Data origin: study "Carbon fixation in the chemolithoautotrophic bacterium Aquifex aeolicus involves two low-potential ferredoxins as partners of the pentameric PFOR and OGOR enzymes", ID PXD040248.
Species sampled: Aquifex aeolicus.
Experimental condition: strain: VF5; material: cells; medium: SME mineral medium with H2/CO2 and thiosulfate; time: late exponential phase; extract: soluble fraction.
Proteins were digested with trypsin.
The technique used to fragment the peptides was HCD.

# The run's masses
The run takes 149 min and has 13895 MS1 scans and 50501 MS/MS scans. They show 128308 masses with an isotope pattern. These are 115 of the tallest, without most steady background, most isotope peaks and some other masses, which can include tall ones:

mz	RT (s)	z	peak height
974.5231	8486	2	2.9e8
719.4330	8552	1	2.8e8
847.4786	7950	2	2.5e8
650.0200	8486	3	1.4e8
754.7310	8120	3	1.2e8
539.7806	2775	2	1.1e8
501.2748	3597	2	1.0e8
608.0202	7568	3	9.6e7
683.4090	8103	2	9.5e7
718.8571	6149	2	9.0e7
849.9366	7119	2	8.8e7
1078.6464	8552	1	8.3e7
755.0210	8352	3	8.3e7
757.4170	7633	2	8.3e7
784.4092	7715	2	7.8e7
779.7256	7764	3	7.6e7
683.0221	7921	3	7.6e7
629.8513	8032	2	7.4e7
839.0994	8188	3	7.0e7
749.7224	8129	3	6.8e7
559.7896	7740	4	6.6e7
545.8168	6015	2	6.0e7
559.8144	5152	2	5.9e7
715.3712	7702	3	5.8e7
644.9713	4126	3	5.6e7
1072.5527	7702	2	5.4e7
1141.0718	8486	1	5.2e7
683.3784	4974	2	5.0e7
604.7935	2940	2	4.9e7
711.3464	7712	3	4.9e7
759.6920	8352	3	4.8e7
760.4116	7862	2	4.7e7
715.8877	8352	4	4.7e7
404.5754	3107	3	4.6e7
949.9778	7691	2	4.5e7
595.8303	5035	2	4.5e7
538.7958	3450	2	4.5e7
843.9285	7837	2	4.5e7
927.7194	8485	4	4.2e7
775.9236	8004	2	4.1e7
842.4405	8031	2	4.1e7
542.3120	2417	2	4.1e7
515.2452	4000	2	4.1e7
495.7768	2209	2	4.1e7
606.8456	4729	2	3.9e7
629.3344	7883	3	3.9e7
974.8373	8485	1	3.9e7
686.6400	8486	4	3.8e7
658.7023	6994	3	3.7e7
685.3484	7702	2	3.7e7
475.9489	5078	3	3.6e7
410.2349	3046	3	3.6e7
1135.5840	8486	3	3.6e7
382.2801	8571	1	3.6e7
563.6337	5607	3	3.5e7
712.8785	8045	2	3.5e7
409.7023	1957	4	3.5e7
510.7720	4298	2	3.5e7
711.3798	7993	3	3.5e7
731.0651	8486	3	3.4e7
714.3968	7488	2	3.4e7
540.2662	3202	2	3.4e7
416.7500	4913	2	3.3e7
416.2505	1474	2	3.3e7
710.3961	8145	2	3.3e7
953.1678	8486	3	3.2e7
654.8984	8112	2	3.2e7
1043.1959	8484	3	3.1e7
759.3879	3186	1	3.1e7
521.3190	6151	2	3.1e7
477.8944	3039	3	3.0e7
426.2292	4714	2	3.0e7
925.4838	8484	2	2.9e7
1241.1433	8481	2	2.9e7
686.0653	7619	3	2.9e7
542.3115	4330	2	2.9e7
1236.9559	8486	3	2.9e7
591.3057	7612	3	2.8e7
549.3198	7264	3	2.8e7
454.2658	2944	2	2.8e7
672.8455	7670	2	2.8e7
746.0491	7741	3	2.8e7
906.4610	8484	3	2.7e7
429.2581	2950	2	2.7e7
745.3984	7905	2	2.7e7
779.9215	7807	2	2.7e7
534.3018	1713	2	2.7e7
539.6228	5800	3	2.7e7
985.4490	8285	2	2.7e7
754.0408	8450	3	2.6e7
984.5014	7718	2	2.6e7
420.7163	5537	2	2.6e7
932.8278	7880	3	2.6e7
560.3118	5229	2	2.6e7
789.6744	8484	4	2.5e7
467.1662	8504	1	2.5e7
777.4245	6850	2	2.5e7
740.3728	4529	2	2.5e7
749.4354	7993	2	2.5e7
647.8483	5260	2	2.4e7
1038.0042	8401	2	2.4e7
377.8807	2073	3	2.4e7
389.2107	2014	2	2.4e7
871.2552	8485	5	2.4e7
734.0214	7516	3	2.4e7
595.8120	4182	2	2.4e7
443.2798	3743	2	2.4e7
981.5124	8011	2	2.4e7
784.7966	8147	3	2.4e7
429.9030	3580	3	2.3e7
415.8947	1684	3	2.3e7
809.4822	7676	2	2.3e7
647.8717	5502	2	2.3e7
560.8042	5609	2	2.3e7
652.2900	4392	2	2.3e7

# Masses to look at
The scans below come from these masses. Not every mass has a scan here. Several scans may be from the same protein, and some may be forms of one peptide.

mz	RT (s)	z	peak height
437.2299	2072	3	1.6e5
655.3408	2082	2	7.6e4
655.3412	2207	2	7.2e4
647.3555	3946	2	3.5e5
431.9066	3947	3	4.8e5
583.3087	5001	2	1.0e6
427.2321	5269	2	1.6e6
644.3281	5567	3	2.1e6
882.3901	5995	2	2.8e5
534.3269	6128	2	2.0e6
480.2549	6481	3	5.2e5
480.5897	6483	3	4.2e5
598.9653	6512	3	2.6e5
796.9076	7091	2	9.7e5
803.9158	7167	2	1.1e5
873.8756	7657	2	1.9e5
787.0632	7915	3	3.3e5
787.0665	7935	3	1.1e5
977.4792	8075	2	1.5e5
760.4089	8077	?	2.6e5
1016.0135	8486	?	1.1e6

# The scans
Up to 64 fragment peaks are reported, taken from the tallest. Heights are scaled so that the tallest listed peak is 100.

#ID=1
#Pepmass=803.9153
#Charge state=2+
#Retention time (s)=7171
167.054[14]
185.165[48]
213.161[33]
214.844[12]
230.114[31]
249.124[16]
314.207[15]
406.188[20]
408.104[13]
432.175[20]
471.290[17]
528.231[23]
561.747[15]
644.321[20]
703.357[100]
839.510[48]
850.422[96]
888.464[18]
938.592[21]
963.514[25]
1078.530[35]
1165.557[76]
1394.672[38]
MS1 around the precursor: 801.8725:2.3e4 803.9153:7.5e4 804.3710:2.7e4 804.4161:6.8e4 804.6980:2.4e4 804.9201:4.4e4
Ions assigned:
406.19	y3
703.36	y6
850.42	y7
963.51	y8
1078.53	y9
1165.56	y10
1394.67	y12
213.16	b2
314.21	b3
644.32	b6
185.17	a2
230.11	TQ internal
432.18	TQSD internal
Call: VITQSDIFPSIC[+57.0215]GR[+14.0157]
Probability: 85%

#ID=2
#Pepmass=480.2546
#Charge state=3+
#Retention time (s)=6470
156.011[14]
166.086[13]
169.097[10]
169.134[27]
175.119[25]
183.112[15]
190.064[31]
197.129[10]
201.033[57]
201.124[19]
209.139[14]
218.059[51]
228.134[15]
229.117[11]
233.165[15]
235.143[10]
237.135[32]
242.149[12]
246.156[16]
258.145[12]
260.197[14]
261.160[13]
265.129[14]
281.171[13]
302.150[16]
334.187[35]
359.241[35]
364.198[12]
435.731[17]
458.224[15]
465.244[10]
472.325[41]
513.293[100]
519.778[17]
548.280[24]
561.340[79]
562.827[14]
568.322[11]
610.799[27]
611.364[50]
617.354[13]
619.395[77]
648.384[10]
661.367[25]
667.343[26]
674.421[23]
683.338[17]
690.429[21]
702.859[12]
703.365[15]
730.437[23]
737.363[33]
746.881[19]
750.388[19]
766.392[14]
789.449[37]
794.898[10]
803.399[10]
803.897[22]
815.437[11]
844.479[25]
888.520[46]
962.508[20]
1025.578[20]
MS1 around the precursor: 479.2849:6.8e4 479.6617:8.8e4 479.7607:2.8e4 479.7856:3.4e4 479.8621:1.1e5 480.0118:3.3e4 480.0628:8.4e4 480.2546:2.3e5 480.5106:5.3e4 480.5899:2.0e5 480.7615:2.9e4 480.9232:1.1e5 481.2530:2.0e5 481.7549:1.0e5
Ions assigned:
260.20	y2
561.34	y5
281.17	y5^2
674.42	y6
789.45	y7
888.52	y8
1025.58	y9
513.29	y9^2
562.83	y10^2
218.06	b2
190.06	a2
302.15	PGF internal
334.19	PVH internal
465.24	HVDI internal
548.28	PVHVD internal
661.37	PVHVDI internal
Call: GC[+57.0215]PVHVDIPGFIK
Probability: 99%

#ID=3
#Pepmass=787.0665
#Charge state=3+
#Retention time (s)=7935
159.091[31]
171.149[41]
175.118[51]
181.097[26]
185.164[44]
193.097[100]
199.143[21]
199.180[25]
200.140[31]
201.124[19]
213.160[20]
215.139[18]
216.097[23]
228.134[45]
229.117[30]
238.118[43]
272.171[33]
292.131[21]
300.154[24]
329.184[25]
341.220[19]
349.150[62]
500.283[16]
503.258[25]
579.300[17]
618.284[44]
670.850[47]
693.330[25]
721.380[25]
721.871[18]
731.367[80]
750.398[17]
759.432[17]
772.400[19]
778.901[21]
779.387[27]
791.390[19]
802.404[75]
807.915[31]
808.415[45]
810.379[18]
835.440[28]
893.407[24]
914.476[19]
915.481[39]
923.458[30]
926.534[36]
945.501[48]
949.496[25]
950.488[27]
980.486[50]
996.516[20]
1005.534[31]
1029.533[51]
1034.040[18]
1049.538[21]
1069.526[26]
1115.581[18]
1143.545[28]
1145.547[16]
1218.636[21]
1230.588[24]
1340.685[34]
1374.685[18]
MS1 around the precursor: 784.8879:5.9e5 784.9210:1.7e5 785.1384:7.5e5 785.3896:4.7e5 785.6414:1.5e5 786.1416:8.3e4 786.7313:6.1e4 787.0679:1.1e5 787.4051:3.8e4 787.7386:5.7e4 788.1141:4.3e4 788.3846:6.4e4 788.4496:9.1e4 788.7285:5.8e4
Ions assigned:
175.12	y1
503.26	y4
618.28	y5
731.37	y6
802.40	y7
915.48	y8
1029.53	y9
810.38	b6
923.46	b7
980.49	b8
1143.55	b9
1230.59	b10
778.90	b13^2
300.15	ELG internal
Call: TFREFELGYSVNLALDEAQR with an M+1 precursor
Probability: 99%

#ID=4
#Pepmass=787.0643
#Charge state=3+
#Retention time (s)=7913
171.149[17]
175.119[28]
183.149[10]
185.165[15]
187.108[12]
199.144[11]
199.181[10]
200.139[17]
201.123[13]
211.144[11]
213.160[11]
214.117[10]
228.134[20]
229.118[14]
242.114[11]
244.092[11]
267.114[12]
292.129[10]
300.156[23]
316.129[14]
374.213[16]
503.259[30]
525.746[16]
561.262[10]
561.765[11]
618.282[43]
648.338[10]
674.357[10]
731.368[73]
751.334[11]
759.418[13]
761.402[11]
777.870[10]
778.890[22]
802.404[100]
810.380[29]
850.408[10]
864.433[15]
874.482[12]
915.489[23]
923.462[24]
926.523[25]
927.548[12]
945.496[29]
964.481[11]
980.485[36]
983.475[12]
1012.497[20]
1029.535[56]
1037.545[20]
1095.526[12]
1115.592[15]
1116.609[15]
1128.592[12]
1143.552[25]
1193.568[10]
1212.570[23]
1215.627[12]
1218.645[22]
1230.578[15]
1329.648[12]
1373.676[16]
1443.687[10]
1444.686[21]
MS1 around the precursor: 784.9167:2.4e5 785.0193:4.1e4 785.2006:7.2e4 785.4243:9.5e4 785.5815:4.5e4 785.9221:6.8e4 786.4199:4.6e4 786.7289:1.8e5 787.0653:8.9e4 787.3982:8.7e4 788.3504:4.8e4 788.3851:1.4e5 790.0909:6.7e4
Ions assigned:
175.12	y1
374.21	y3
503.26	y4
618.28	y5
731.37	y6
802.40	y7
915.49	y8
1029.54	y9
1128.59	y10
1215.63	y11
810.38	b6
923.46	b7
980.49	b8
1143.55	b9
1230.58	b10
1329.65	b11
1443.69	b12
778.89	b13^2
1012.50	y9-NH3
1212.57	b10-H2O
187.11	SV internal
200.14	NL-CO internal
201.12	LD-CO internal
214.12	VN internal
228.13	NL internal
229.12	LD internal
300.16	ELG internal
1444.69	b12 M+1
Call: TFREFELGYSVNLALDEAQR with an M+1 precursor
Probability: 99%

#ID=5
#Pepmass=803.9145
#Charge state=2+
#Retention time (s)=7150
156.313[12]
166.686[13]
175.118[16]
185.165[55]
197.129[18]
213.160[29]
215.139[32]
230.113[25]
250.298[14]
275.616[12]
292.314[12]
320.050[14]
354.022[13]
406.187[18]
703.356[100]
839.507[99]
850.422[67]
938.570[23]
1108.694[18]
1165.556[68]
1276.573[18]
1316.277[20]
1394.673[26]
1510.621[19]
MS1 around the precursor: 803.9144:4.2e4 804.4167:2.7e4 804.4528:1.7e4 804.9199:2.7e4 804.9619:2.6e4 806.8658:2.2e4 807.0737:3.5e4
Ions assigned:
175.12	y1
406.19	y3
703.36	y6
850.42	y7
1165.56	y10
1394.67	y12
213.16	b2
185.17	a2
197.13	IT-H2O internal
215.14	IT internal
230.11	TQ internal
Call: VITQSDIFPSIC[+71.0371]GR
Probability: 40%

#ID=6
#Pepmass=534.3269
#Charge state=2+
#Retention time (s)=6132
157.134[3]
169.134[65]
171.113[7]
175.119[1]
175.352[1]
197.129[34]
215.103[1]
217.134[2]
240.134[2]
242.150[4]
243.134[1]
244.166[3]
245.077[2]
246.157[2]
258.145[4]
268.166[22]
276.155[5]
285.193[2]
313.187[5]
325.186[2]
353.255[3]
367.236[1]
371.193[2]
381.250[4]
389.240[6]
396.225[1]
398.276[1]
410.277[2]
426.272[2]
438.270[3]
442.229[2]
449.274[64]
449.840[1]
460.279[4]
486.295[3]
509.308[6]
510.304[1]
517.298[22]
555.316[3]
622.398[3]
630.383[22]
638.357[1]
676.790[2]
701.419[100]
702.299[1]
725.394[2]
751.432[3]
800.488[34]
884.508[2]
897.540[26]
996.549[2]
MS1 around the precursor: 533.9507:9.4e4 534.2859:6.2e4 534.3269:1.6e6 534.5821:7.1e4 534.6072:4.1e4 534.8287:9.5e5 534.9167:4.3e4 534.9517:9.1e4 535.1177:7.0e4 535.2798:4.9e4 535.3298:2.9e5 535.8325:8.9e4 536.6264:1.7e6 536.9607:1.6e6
Ions assigned:
276.16	y2
389.24	y3
460.28	y4
517.30	y5
630.38	y6
701.42	y7
800.49	y8
897.54	y9
449.27	y9^2
171.11	b2
268.17	b3
367.24	b4
438.27	b5
258.15	y2-H2O
410.28	a5
169.13	PV-CO internal
197.13	PV internal
242.15	AIG internal
243.13	LE internal
313.19	AIGA internal
371.19	GALE internal
381.25	LPVA internal
509.31	PVAIGA internal
Call: GLPVAIGALEK
Probability: 99%

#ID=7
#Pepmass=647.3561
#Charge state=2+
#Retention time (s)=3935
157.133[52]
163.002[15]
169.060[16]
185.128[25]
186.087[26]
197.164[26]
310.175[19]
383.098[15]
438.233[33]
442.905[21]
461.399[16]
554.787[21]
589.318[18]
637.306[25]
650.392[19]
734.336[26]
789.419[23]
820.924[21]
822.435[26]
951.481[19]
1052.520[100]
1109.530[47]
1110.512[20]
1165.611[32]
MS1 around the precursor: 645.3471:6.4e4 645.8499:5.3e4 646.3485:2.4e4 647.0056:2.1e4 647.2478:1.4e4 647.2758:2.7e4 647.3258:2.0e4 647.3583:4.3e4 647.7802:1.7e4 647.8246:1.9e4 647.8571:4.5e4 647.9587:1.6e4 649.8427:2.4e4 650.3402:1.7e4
Ions assigned:
310.18	y2
438.23	y4
650.39	y6
822.44	y8
951.48	y9
1052.52	y10
1165.61	y11
Call: KITEGDLVGAYK
Probability: 99%

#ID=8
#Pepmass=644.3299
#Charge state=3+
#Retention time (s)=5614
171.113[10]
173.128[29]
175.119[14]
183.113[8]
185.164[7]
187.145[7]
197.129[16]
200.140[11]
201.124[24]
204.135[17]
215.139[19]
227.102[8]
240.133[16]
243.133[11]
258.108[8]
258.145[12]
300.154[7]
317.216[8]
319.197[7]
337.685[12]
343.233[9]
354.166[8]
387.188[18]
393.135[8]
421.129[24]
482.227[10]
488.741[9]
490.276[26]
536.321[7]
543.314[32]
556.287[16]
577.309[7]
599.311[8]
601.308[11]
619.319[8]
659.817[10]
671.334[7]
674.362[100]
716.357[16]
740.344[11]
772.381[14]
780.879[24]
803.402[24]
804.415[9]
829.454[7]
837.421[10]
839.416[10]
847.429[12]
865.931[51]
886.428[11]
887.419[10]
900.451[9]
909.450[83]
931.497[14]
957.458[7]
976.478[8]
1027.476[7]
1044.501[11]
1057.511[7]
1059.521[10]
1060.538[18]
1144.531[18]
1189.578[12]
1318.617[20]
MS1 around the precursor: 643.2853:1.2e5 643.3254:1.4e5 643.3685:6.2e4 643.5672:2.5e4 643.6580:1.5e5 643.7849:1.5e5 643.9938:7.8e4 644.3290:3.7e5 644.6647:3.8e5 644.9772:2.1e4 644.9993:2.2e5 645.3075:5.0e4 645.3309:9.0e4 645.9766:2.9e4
Ions assigned:
175.12	y1
577.31	y5
674.36	y6
337.69	y6^2
803.40	y7
931.50	y8
1060.54	y9
1189.58	y10
1318.62	y11
659.82	y11^2
716.36	y12^2
780.88	y13^2
837.42	y14^2
865.93	y15^2
909.45	y16^2
201.12	b2
258.15	b3
900.45	y16-H2O^2
183.11	b2-H2O
240.13	b3-H2O
173.13	a2
171.11	GI internal
215.14	IE-CO internal
227.10	EP internal
243.13	IE internal
300.15	GIE internal
387.19	EEK internal
Call: ISGIEIEEEKEPPTGFR
Probability: 99%

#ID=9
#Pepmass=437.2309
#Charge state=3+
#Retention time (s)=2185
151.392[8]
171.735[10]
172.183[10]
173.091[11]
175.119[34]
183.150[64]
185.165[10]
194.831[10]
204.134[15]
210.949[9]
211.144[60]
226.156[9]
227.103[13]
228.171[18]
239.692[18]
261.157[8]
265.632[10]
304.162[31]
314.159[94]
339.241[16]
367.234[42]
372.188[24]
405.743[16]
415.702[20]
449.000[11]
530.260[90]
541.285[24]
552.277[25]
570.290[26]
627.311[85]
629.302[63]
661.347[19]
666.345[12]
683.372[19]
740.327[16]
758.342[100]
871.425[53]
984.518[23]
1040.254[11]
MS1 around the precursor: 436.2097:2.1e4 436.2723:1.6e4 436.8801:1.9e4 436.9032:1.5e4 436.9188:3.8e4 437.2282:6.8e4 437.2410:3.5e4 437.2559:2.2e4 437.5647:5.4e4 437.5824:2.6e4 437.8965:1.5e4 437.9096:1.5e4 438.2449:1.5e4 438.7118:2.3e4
Ions assigned:
175.12	y1
304.16	y2
530.26	y4
265.63	y4^2
627.31	y5
314.16	y5^2
372.19	b3
570.29	b5
683.37	b6
552.28	b5-H2O
666.35	b6-NH3
Call: NKEPTLPPEER
Probability: 99%

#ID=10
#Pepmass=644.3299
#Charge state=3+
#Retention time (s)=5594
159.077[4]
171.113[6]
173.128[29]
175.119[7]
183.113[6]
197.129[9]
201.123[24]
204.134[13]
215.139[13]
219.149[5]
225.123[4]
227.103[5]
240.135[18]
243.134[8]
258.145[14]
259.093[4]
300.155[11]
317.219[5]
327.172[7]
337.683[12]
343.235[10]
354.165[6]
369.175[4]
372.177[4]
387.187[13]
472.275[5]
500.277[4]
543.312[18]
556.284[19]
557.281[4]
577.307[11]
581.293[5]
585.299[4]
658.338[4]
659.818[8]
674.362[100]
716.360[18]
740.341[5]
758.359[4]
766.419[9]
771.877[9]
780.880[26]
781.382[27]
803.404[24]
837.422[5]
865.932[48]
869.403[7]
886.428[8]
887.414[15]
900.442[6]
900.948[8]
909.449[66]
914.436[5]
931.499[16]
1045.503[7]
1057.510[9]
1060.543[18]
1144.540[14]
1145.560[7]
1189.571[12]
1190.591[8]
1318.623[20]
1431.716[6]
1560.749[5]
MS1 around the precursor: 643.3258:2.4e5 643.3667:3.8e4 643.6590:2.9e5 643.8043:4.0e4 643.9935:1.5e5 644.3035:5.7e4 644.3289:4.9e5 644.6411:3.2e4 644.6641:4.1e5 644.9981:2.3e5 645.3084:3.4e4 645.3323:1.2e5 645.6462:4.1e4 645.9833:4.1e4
The same precursor as scan 8 and at about the same time. Recurring here: scan 8's y9, y11, y11^2, y12^2, y13^2, y14^2, y15^2 and y16^2.
Ions assigned:
175.12	y1
577.31	y5
674.36	y6
337.68	y6^2
803.40	y7
931.50	y8
1060.54	y9
1318.62	y11
659.82	y11^2
1431.72	y12
716.36	y12^2
1560.75	y13
780.88	y13^2
837.42	y14^2
865.93	y15^2
909.45	y16^2
201.12	b2
258.15	b3
771.88	y13-H2O^2
900.44	y16-H2O^2
183.11	b2-H2O
240.14	b3-H2O
556.28	b10-NH3^2
173.13	a2
159.08	TG internal
171.11	GI internal
227.10	EP internal
259.09	EE internal
300.16	GIE internal
369.18	EEK-H2O internal
387.19	EEK internal
781.38	y13^2 M+1
900.95	y16-H2O^2 M+1
Call: ISGIEIEEEKEPPTGFR
Probability: 99%
Likely also present: EIEQVATISANNDPEIGK (3+, m/z 643.33): y2 204.13, b2 243.13, y3 317.22, b3 372.18, y5 543.31, y6 658.34, y8 886.43

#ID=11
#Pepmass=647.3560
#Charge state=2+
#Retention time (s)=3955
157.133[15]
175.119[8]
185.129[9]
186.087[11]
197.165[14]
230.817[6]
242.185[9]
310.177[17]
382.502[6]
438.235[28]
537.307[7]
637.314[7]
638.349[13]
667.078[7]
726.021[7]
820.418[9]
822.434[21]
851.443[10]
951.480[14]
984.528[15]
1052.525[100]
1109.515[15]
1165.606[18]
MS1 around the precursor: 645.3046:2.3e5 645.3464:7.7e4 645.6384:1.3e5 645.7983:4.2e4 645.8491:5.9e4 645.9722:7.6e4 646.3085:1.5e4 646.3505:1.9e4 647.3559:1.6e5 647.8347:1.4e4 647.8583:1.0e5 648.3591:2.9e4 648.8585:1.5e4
Same precursor as scan 7 and at about the same time. Shared peaks include that scan's y2, y4, y8, y9, y10 and y11.
Ions assigned:
310.18	y2
438.24	y4
537.31	y5
822.43	y8
951.48	y9
1052.53	y10
1165.61	y11
242.19	b2
984.53	b10
638.35	precursor-H2O^2
Call: KITEGDLVGAYK
Probability: 99%

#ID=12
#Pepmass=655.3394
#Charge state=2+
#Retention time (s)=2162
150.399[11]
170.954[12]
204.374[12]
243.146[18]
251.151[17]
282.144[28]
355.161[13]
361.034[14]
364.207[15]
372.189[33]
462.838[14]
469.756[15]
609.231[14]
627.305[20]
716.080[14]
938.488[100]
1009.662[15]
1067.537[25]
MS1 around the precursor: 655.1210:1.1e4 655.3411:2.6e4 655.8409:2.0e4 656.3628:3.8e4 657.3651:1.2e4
Ions assigned:
627.31	y5
938.49	y8
469.76	y8^2
1067.54	y9
243.15	b2
372.19	b3
355.16	b3-NH3
Call: NKEPTLPPEER
Probability: 90%

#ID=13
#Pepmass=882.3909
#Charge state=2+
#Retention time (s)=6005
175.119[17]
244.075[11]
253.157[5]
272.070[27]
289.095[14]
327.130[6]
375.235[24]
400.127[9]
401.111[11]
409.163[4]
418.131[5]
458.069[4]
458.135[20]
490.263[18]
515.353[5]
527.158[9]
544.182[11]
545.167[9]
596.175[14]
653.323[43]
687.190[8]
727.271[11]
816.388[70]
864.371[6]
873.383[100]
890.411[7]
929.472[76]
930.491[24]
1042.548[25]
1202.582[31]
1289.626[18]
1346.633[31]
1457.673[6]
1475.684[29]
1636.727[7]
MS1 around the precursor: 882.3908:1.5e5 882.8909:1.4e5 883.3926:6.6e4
Ions assigned:
175.12	y1
375.24	y3
490.26	y4
653.32	y5
816.39	y6
929.47	y7
1042.55	y8
1202.58	y9
1289.63	y10
1346.63	y11
1475.68	y12
289.10	b2
418.13	b3
1457.67	y12-H2O
272.07	b2-NH3
400.13	b3-H2O
401.11	b3-NH3
458.14	b4-NH3
544.18	b5-H2O
545.17	b5-NH3
873.38	precursor-H2O^2
Call: QC[+57.0215]EGSC[+57.0215]ILYYDTVR
Probability: 99%

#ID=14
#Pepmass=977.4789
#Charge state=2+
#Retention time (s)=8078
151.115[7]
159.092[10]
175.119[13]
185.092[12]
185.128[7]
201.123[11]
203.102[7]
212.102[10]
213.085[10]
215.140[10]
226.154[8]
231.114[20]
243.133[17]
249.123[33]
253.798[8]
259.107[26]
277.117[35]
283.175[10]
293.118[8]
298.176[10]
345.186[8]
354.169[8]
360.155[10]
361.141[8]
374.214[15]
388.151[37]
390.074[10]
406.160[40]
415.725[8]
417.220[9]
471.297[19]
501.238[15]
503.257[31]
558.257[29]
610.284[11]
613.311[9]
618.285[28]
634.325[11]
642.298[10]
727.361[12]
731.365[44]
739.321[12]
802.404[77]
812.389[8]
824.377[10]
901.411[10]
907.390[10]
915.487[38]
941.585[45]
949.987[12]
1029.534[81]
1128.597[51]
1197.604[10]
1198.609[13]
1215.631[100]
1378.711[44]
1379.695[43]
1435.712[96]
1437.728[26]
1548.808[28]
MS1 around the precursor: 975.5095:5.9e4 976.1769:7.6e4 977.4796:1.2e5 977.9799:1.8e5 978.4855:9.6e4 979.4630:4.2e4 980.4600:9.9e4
Ions assigned:
175.12	y1
374.21	y3
503.26	y4
618.29	y5
731.37	y6
802.40	y7
915.49	y8
1029.53	y9
1128.60	y10
1215.63	y11
1378.71	y12
1435.71	y13
1548.81	y14
277.12	b2
406.16	b3
739.32	b6
1198.61	y11-NH3
259.11	b2-H2O
388.15	b3-H2O
501.24	b4-H2O
558.26	b5-H2O
249.12	a2
185.13	LA internal
215.14	EL-CO internal
243.13	EL internal
Call: EFELGYSVNLALDEAQR
Probability: 99%

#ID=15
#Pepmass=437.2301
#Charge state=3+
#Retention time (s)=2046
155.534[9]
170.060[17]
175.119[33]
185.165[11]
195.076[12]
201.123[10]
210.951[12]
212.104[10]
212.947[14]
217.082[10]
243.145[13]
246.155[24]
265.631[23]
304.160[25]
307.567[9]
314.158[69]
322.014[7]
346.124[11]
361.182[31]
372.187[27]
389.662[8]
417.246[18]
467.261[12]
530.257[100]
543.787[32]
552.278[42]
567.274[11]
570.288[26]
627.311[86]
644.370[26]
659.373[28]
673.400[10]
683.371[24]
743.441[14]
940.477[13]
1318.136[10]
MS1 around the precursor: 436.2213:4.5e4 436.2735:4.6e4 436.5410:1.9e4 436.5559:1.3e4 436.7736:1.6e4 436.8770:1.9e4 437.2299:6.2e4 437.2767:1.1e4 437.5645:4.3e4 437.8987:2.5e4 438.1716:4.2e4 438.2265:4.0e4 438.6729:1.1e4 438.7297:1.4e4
Same precursor as scan 9, but 2 min earlier. Recurring here: that scan's b5, b6, y1, y2, y4, y4^2, y5 and y5^2.
Ions assigned:
175.12	y1
304.16	y2
530.26	y4
265.63	y4^2
627.31	y5
314.16	y5^2
243.15	b2
372.19	b3
570.29	b5
683.37	b6
552.28	b5-H2O
Call: NKEPTLPPEER
Probability: 99%

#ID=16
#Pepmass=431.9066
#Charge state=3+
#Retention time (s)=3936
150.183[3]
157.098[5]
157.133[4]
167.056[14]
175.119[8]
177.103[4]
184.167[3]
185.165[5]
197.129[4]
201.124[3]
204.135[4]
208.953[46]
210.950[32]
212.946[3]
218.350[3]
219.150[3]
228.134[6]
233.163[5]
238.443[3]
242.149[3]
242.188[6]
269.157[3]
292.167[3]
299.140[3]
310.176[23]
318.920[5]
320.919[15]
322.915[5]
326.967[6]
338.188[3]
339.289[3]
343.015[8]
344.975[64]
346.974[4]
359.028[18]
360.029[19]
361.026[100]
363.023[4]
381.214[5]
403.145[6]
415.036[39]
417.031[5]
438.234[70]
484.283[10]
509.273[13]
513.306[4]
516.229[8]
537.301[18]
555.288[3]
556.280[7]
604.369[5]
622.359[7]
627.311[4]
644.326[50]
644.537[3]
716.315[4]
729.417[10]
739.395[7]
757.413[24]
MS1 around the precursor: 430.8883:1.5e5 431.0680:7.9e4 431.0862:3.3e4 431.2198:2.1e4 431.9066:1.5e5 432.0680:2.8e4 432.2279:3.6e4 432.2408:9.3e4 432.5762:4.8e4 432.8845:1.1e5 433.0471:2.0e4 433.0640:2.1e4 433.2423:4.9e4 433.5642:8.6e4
The same neutral mass as scan 11, in a different charge state and at about the same time. Recurring here: scan 11's b2, y2, y4 and y5.
Ions assigned:
310.18	y2
381.21	y3
438.23	y4
537.30	y5
269.16	y5^2
242.19	b2
644.33	b6
757.41	b7
292.17	y2-H2O
627.31	b6-NH3
739.40	b7-H2O
729.42	a7
228.13	VGA internal
403.15	TEGD internal
Call: KITEGDLVGAYK
Probability: 99%

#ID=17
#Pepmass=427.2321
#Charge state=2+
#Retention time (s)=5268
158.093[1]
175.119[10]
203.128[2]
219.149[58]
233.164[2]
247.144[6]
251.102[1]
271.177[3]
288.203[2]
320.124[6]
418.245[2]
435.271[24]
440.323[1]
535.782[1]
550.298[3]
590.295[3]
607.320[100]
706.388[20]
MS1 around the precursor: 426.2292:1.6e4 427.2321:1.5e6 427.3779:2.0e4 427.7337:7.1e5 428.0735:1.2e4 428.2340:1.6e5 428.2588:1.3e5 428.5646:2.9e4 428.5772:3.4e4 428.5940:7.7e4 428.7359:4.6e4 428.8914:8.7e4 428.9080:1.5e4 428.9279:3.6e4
Ions assigned:
175.12	y1
288.20	y2
435.27	y3
550.30	y4
607.32	y5
706.39	y6
247.14	b2
158.09	y1-NH3
271.18	y2-NH3
418.25	y3-NH3
590.30	y5-NH3
219.15	a2
320.12	GDF internal
Call: FVGDFIR
Probability: 99%

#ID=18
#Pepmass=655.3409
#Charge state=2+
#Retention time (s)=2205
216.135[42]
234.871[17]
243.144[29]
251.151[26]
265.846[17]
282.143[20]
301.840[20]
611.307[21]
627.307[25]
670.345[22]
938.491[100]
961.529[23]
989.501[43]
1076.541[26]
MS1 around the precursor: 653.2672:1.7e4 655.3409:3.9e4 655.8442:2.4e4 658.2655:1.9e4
The same precursor as scan 12. The peaks in common include that scan's b2, y5 and y8.
Ions assigned:
627.31	y5
938.49	y8
243.14	b2
989.50	b9-NH3
Call: NKEPTLPPEER
Probability: 90%

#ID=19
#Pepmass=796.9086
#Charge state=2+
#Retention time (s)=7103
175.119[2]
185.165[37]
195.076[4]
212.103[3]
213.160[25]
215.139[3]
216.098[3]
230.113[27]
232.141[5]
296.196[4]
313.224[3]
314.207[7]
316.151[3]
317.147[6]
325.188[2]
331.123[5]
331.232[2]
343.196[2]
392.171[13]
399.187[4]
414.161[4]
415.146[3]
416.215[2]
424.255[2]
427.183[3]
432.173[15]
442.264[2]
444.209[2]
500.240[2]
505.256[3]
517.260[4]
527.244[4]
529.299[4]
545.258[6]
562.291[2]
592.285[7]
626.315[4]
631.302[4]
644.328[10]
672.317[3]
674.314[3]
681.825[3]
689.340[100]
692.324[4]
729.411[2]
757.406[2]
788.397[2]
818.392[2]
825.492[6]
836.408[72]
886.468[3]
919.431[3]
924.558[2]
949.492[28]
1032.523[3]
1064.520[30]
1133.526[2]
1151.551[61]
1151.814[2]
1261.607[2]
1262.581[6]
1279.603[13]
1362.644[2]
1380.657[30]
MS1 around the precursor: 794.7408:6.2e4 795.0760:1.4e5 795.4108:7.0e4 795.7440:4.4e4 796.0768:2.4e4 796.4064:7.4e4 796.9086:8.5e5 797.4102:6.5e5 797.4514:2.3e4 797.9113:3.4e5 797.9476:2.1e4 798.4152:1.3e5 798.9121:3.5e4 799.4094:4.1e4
Relative to scan 1, the neutral mass is about 14.01 Da lighter. The peaks in common include scan 1's b2, b3 and b6. Shifted by that mass: that scan's y3 to 392.17, y6 to 689.34, y7 to 836.41, y8 to 949.49, y9 to 1064.52.
Ions assigned:
175.12	y1
232.14	y2
392.17	y3
505.26	y4
592.29	y5
689.34	y6
836.41	y7
949.49	y8
1064.52	y9
1151.55	y10
1279.60	y11
1380.66	y12
213.16	b2
314.21	b3
442.26	b4
529.30	b5
644.33	b6
757.41	b7
672.32	y6-NH3
818.39	y7-H2O
1261.61	y11-H2O
1262.58	y11-NH3
631.30	y11-H2O^2
1362.64	y12-H2O
681.83	y12-H2O^2
296.20	b3-H2O
424.26	b4-H2O
626.32	b6-H2O
886.47	b8-H2O
185.17	a2
729.41	a7
788.40	precursor-NH3^2
212.10	TQ-H2O internal
215.14	IT internal
216.10	QS internal
230.11	TQ internal
316.15	SDI internal
317.15	TQS internal
325.19	ITQ-H2O internal
331.12	QSD internal
343.20	ITQ internal
432.17	TQSD internal
444.21	QSDI internal
Call: VITQSDIFPSIC[+57.0215]GR
Probability: 99%

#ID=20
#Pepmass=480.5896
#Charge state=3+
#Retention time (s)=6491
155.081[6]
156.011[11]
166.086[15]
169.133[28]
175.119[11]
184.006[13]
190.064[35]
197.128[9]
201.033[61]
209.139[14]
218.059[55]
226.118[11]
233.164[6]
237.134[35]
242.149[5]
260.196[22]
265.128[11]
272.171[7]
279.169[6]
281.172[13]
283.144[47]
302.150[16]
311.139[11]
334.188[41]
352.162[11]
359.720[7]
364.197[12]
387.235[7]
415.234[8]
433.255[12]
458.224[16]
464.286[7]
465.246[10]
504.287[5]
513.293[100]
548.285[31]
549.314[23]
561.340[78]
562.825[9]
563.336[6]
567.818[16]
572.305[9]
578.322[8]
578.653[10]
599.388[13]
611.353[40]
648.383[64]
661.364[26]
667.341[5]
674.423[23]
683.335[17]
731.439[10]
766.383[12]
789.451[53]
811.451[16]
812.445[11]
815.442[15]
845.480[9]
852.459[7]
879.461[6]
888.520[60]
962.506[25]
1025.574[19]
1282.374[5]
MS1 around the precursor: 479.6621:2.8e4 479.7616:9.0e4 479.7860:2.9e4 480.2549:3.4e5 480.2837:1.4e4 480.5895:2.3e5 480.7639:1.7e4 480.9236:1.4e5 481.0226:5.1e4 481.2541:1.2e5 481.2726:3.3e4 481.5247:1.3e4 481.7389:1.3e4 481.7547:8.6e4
Ions assigned:
260.20	y2
464.29	y4
561.34	y5
281.17	y5^2
674.42	y6
789.45	y7
888.52	y8
1025.57	y9
513.29	y9^2
562.83	y10^2
611.35	y11^2
218.06	b2
504.29	y9-H2O^2
190.06	a2
302.15	PGF internal
334.19	PVH internal
352.16	HVD internal
415.23	IPGF internal
433.26	PVHV internal
465.25	HVDI internal
548.29	PVHVD internal
661.36	PVHVDI internal
Call: GC[+57.0215]PVHVDIPGFIK with an M+1 precursor
Probability: 99%

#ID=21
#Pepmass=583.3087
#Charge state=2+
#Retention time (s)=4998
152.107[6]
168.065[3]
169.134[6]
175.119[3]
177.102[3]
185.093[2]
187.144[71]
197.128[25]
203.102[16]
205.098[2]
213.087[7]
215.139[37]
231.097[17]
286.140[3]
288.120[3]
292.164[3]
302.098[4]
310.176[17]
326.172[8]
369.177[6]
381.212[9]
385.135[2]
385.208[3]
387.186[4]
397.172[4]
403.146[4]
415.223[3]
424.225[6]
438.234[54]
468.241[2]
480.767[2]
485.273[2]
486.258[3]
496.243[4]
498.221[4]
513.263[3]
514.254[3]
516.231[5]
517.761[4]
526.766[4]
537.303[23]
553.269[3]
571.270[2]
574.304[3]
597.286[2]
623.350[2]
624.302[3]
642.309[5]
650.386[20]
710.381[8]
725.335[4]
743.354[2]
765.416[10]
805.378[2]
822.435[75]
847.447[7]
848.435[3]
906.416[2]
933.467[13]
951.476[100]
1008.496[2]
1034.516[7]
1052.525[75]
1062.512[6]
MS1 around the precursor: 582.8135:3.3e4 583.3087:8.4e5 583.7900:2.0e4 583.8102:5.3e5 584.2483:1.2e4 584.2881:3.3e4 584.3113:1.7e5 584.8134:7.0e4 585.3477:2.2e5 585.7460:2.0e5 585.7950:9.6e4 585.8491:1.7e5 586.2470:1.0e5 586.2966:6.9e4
Against scan 11, the neutral mass is about 128.09 Da lighter. Shared peaks include that scan's y2, y4, y5, y8, y9 and y10.
Ions assigned:
310.18	y2
381.21	y3
438.23	y4
537.30	y5
650.39	y6
765.42	y7
822.44	y8
951.48	y9
1052.53	y10
526.77	y10^2
215.14	b2
516.23	b5
292.16	y2-H2O
933.47	y9-H2O
1034.52	y10-H2O
517.76	y10-H2O^2
197.13	b2-H2O
326.17	b3-H2O
498.22	b5-H2O
187.14	a2
574.30	precursor-H2O^2
203.10	TE-CO internal
213.09	TE-H2O internal
231.10	TE internal
286.14	GDL internal
288.12	TEG internal
302.10	EGD internal
385.21	GDLV internal
403.15	TEGD internal
Call: ITEGDLVGAYK
Probability: 99%

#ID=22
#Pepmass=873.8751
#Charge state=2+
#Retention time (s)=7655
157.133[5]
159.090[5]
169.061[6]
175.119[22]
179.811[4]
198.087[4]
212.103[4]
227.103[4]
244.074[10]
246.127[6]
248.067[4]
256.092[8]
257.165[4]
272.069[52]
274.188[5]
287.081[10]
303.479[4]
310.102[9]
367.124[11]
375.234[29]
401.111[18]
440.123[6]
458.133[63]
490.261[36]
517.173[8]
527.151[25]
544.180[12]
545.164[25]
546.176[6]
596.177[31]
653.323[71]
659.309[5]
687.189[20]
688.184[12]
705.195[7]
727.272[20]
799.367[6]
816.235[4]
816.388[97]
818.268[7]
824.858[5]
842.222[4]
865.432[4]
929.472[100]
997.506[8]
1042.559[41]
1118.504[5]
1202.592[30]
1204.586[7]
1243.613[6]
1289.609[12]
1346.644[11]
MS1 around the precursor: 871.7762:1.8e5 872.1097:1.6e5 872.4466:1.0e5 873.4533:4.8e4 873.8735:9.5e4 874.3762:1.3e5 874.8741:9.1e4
Relative to scan 13, the neutral mass is about 17.03 Da lighter. The peaks in common include scan 13's y4, y5, y6, y7, y8, y9, y10 and y11. Shifted by that mass: scan 13's b2 to 272.07.
Ions assigned:
175.12	y1
274.19	y2
375.23	y3
490.26	y4
653.32	y5
816.39	y6
929.47	y7
1042.56	y8
1202.59	y9
1289.61	y10
1346.64	y11
272.07	b2
401.11	b3
458.13	b4
545.16	b5
705.20	b6
818.27	b7
257.17	y2-NH3
799.37	y6-NH3
440.12	b4-H2O
527.15	b5-H2O
687.19	b6-H2O
244.07	a2
517.17	a5
248.07	SC[+57.0215] internal
Call: [-17.0265]-QC[+57.0215]EGSC[+57.0215]ILYYDTVR
Probability: 99%

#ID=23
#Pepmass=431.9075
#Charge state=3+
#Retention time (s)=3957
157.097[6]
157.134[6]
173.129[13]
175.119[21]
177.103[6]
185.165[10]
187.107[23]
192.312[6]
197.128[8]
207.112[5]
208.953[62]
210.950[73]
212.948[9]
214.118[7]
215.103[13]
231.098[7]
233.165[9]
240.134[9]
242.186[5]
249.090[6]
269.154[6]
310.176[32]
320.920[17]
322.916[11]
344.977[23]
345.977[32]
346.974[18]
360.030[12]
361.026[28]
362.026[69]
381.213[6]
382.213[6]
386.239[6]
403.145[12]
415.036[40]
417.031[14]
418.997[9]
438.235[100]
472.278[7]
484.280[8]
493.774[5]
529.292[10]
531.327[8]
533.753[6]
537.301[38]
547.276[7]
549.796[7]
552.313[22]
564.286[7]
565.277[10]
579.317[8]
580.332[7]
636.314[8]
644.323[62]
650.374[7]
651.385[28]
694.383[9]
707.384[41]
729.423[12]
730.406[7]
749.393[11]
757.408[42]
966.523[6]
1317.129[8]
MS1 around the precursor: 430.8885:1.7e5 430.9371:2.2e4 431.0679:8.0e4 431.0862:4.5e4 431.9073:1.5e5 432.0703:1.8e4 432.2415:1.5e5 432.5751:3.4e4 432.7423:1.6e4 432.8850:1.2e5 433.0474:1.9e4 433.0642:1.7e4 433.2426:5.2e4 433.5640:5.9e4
Same precursor as scan 16 and at about the same time. Recurring here: scan 16's b2, b6, b7, y2, y3, y4, y5 and y5^2.
Ions assigned:
310.18	y2
381.21	y3
438.24	y4
537.30	y5
269.15	y5^2
242.19	b2
472.28	b4
529.29	b5
644.32	b6
757.41	b7
966.52	b10-H2O
403.15	TEGD internal
Call: KITEGDLVGAYK
Probability: 99%

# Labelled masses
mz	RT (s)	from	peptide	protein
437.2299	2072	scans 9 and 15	NKEPTLPPEER	gltD
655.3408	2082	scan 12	NKEPTLPPEER	gltD
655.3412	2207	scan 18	NKEPTLPPEER	gltD
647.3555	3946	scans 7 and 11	KITEGDLVGAYK	gltD
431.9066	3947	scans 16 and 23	KITEGDLVGAYK	gltD
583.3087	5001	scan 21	ITEGDLVGAYK	gltD
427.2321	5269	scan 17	FVGDFIR	gltD
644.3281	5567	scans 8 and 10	ISGIEIEEEKEPPTGFR	gltD
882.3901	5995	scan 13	QC[+57.0215]EGSC[+57.0215]ILYYDTVR	gltD
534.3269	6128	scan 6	GLPVAIGALEK	gltD
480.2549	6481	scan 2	GC[+57.0215]PVHVDIPGFIK	gltD
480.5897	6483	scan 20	GC[+57.0215]PVHVDIPGFIK with an M+1 precursor	gltD
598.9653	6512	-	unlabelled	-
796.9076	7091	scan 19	VITQSDIFPSIC[+57.0215]GR	gltD
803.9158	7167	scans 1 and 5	VITQSDIFPSIC[+57.0215]GR[+14.0157]	gltD
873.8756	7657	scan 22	[-17.0265]-QC[+57.0215]EGSC[+57.0215]ILYYDTVR	gltD
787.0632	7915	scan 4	TFREFELGYSVNLALDEAQR with an M+1 precursor	gltD
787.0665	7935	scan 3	TFREFELGYSVNLALDEAQR with an M+1 precursor	gltD
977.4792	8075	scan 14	EFELGYSVNLALDEAQR	gltD
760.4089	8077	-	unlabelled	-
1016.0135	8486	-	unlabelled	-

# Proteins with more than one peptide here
- Scans 1, 2, 3, 4, 6, 7, 8, 9, 10, 11, 12, 13, 14, 15, 16, 17, 18, 19, 20, 21, 22 and 23: 11 peptides of Glutamate synthase small subunit gltD (gltD, O67845). These scans cover residues 11-21, 24-43, 57-95, 102-115 and 121-155 of its 476 residues. Scan 5 may belong here too.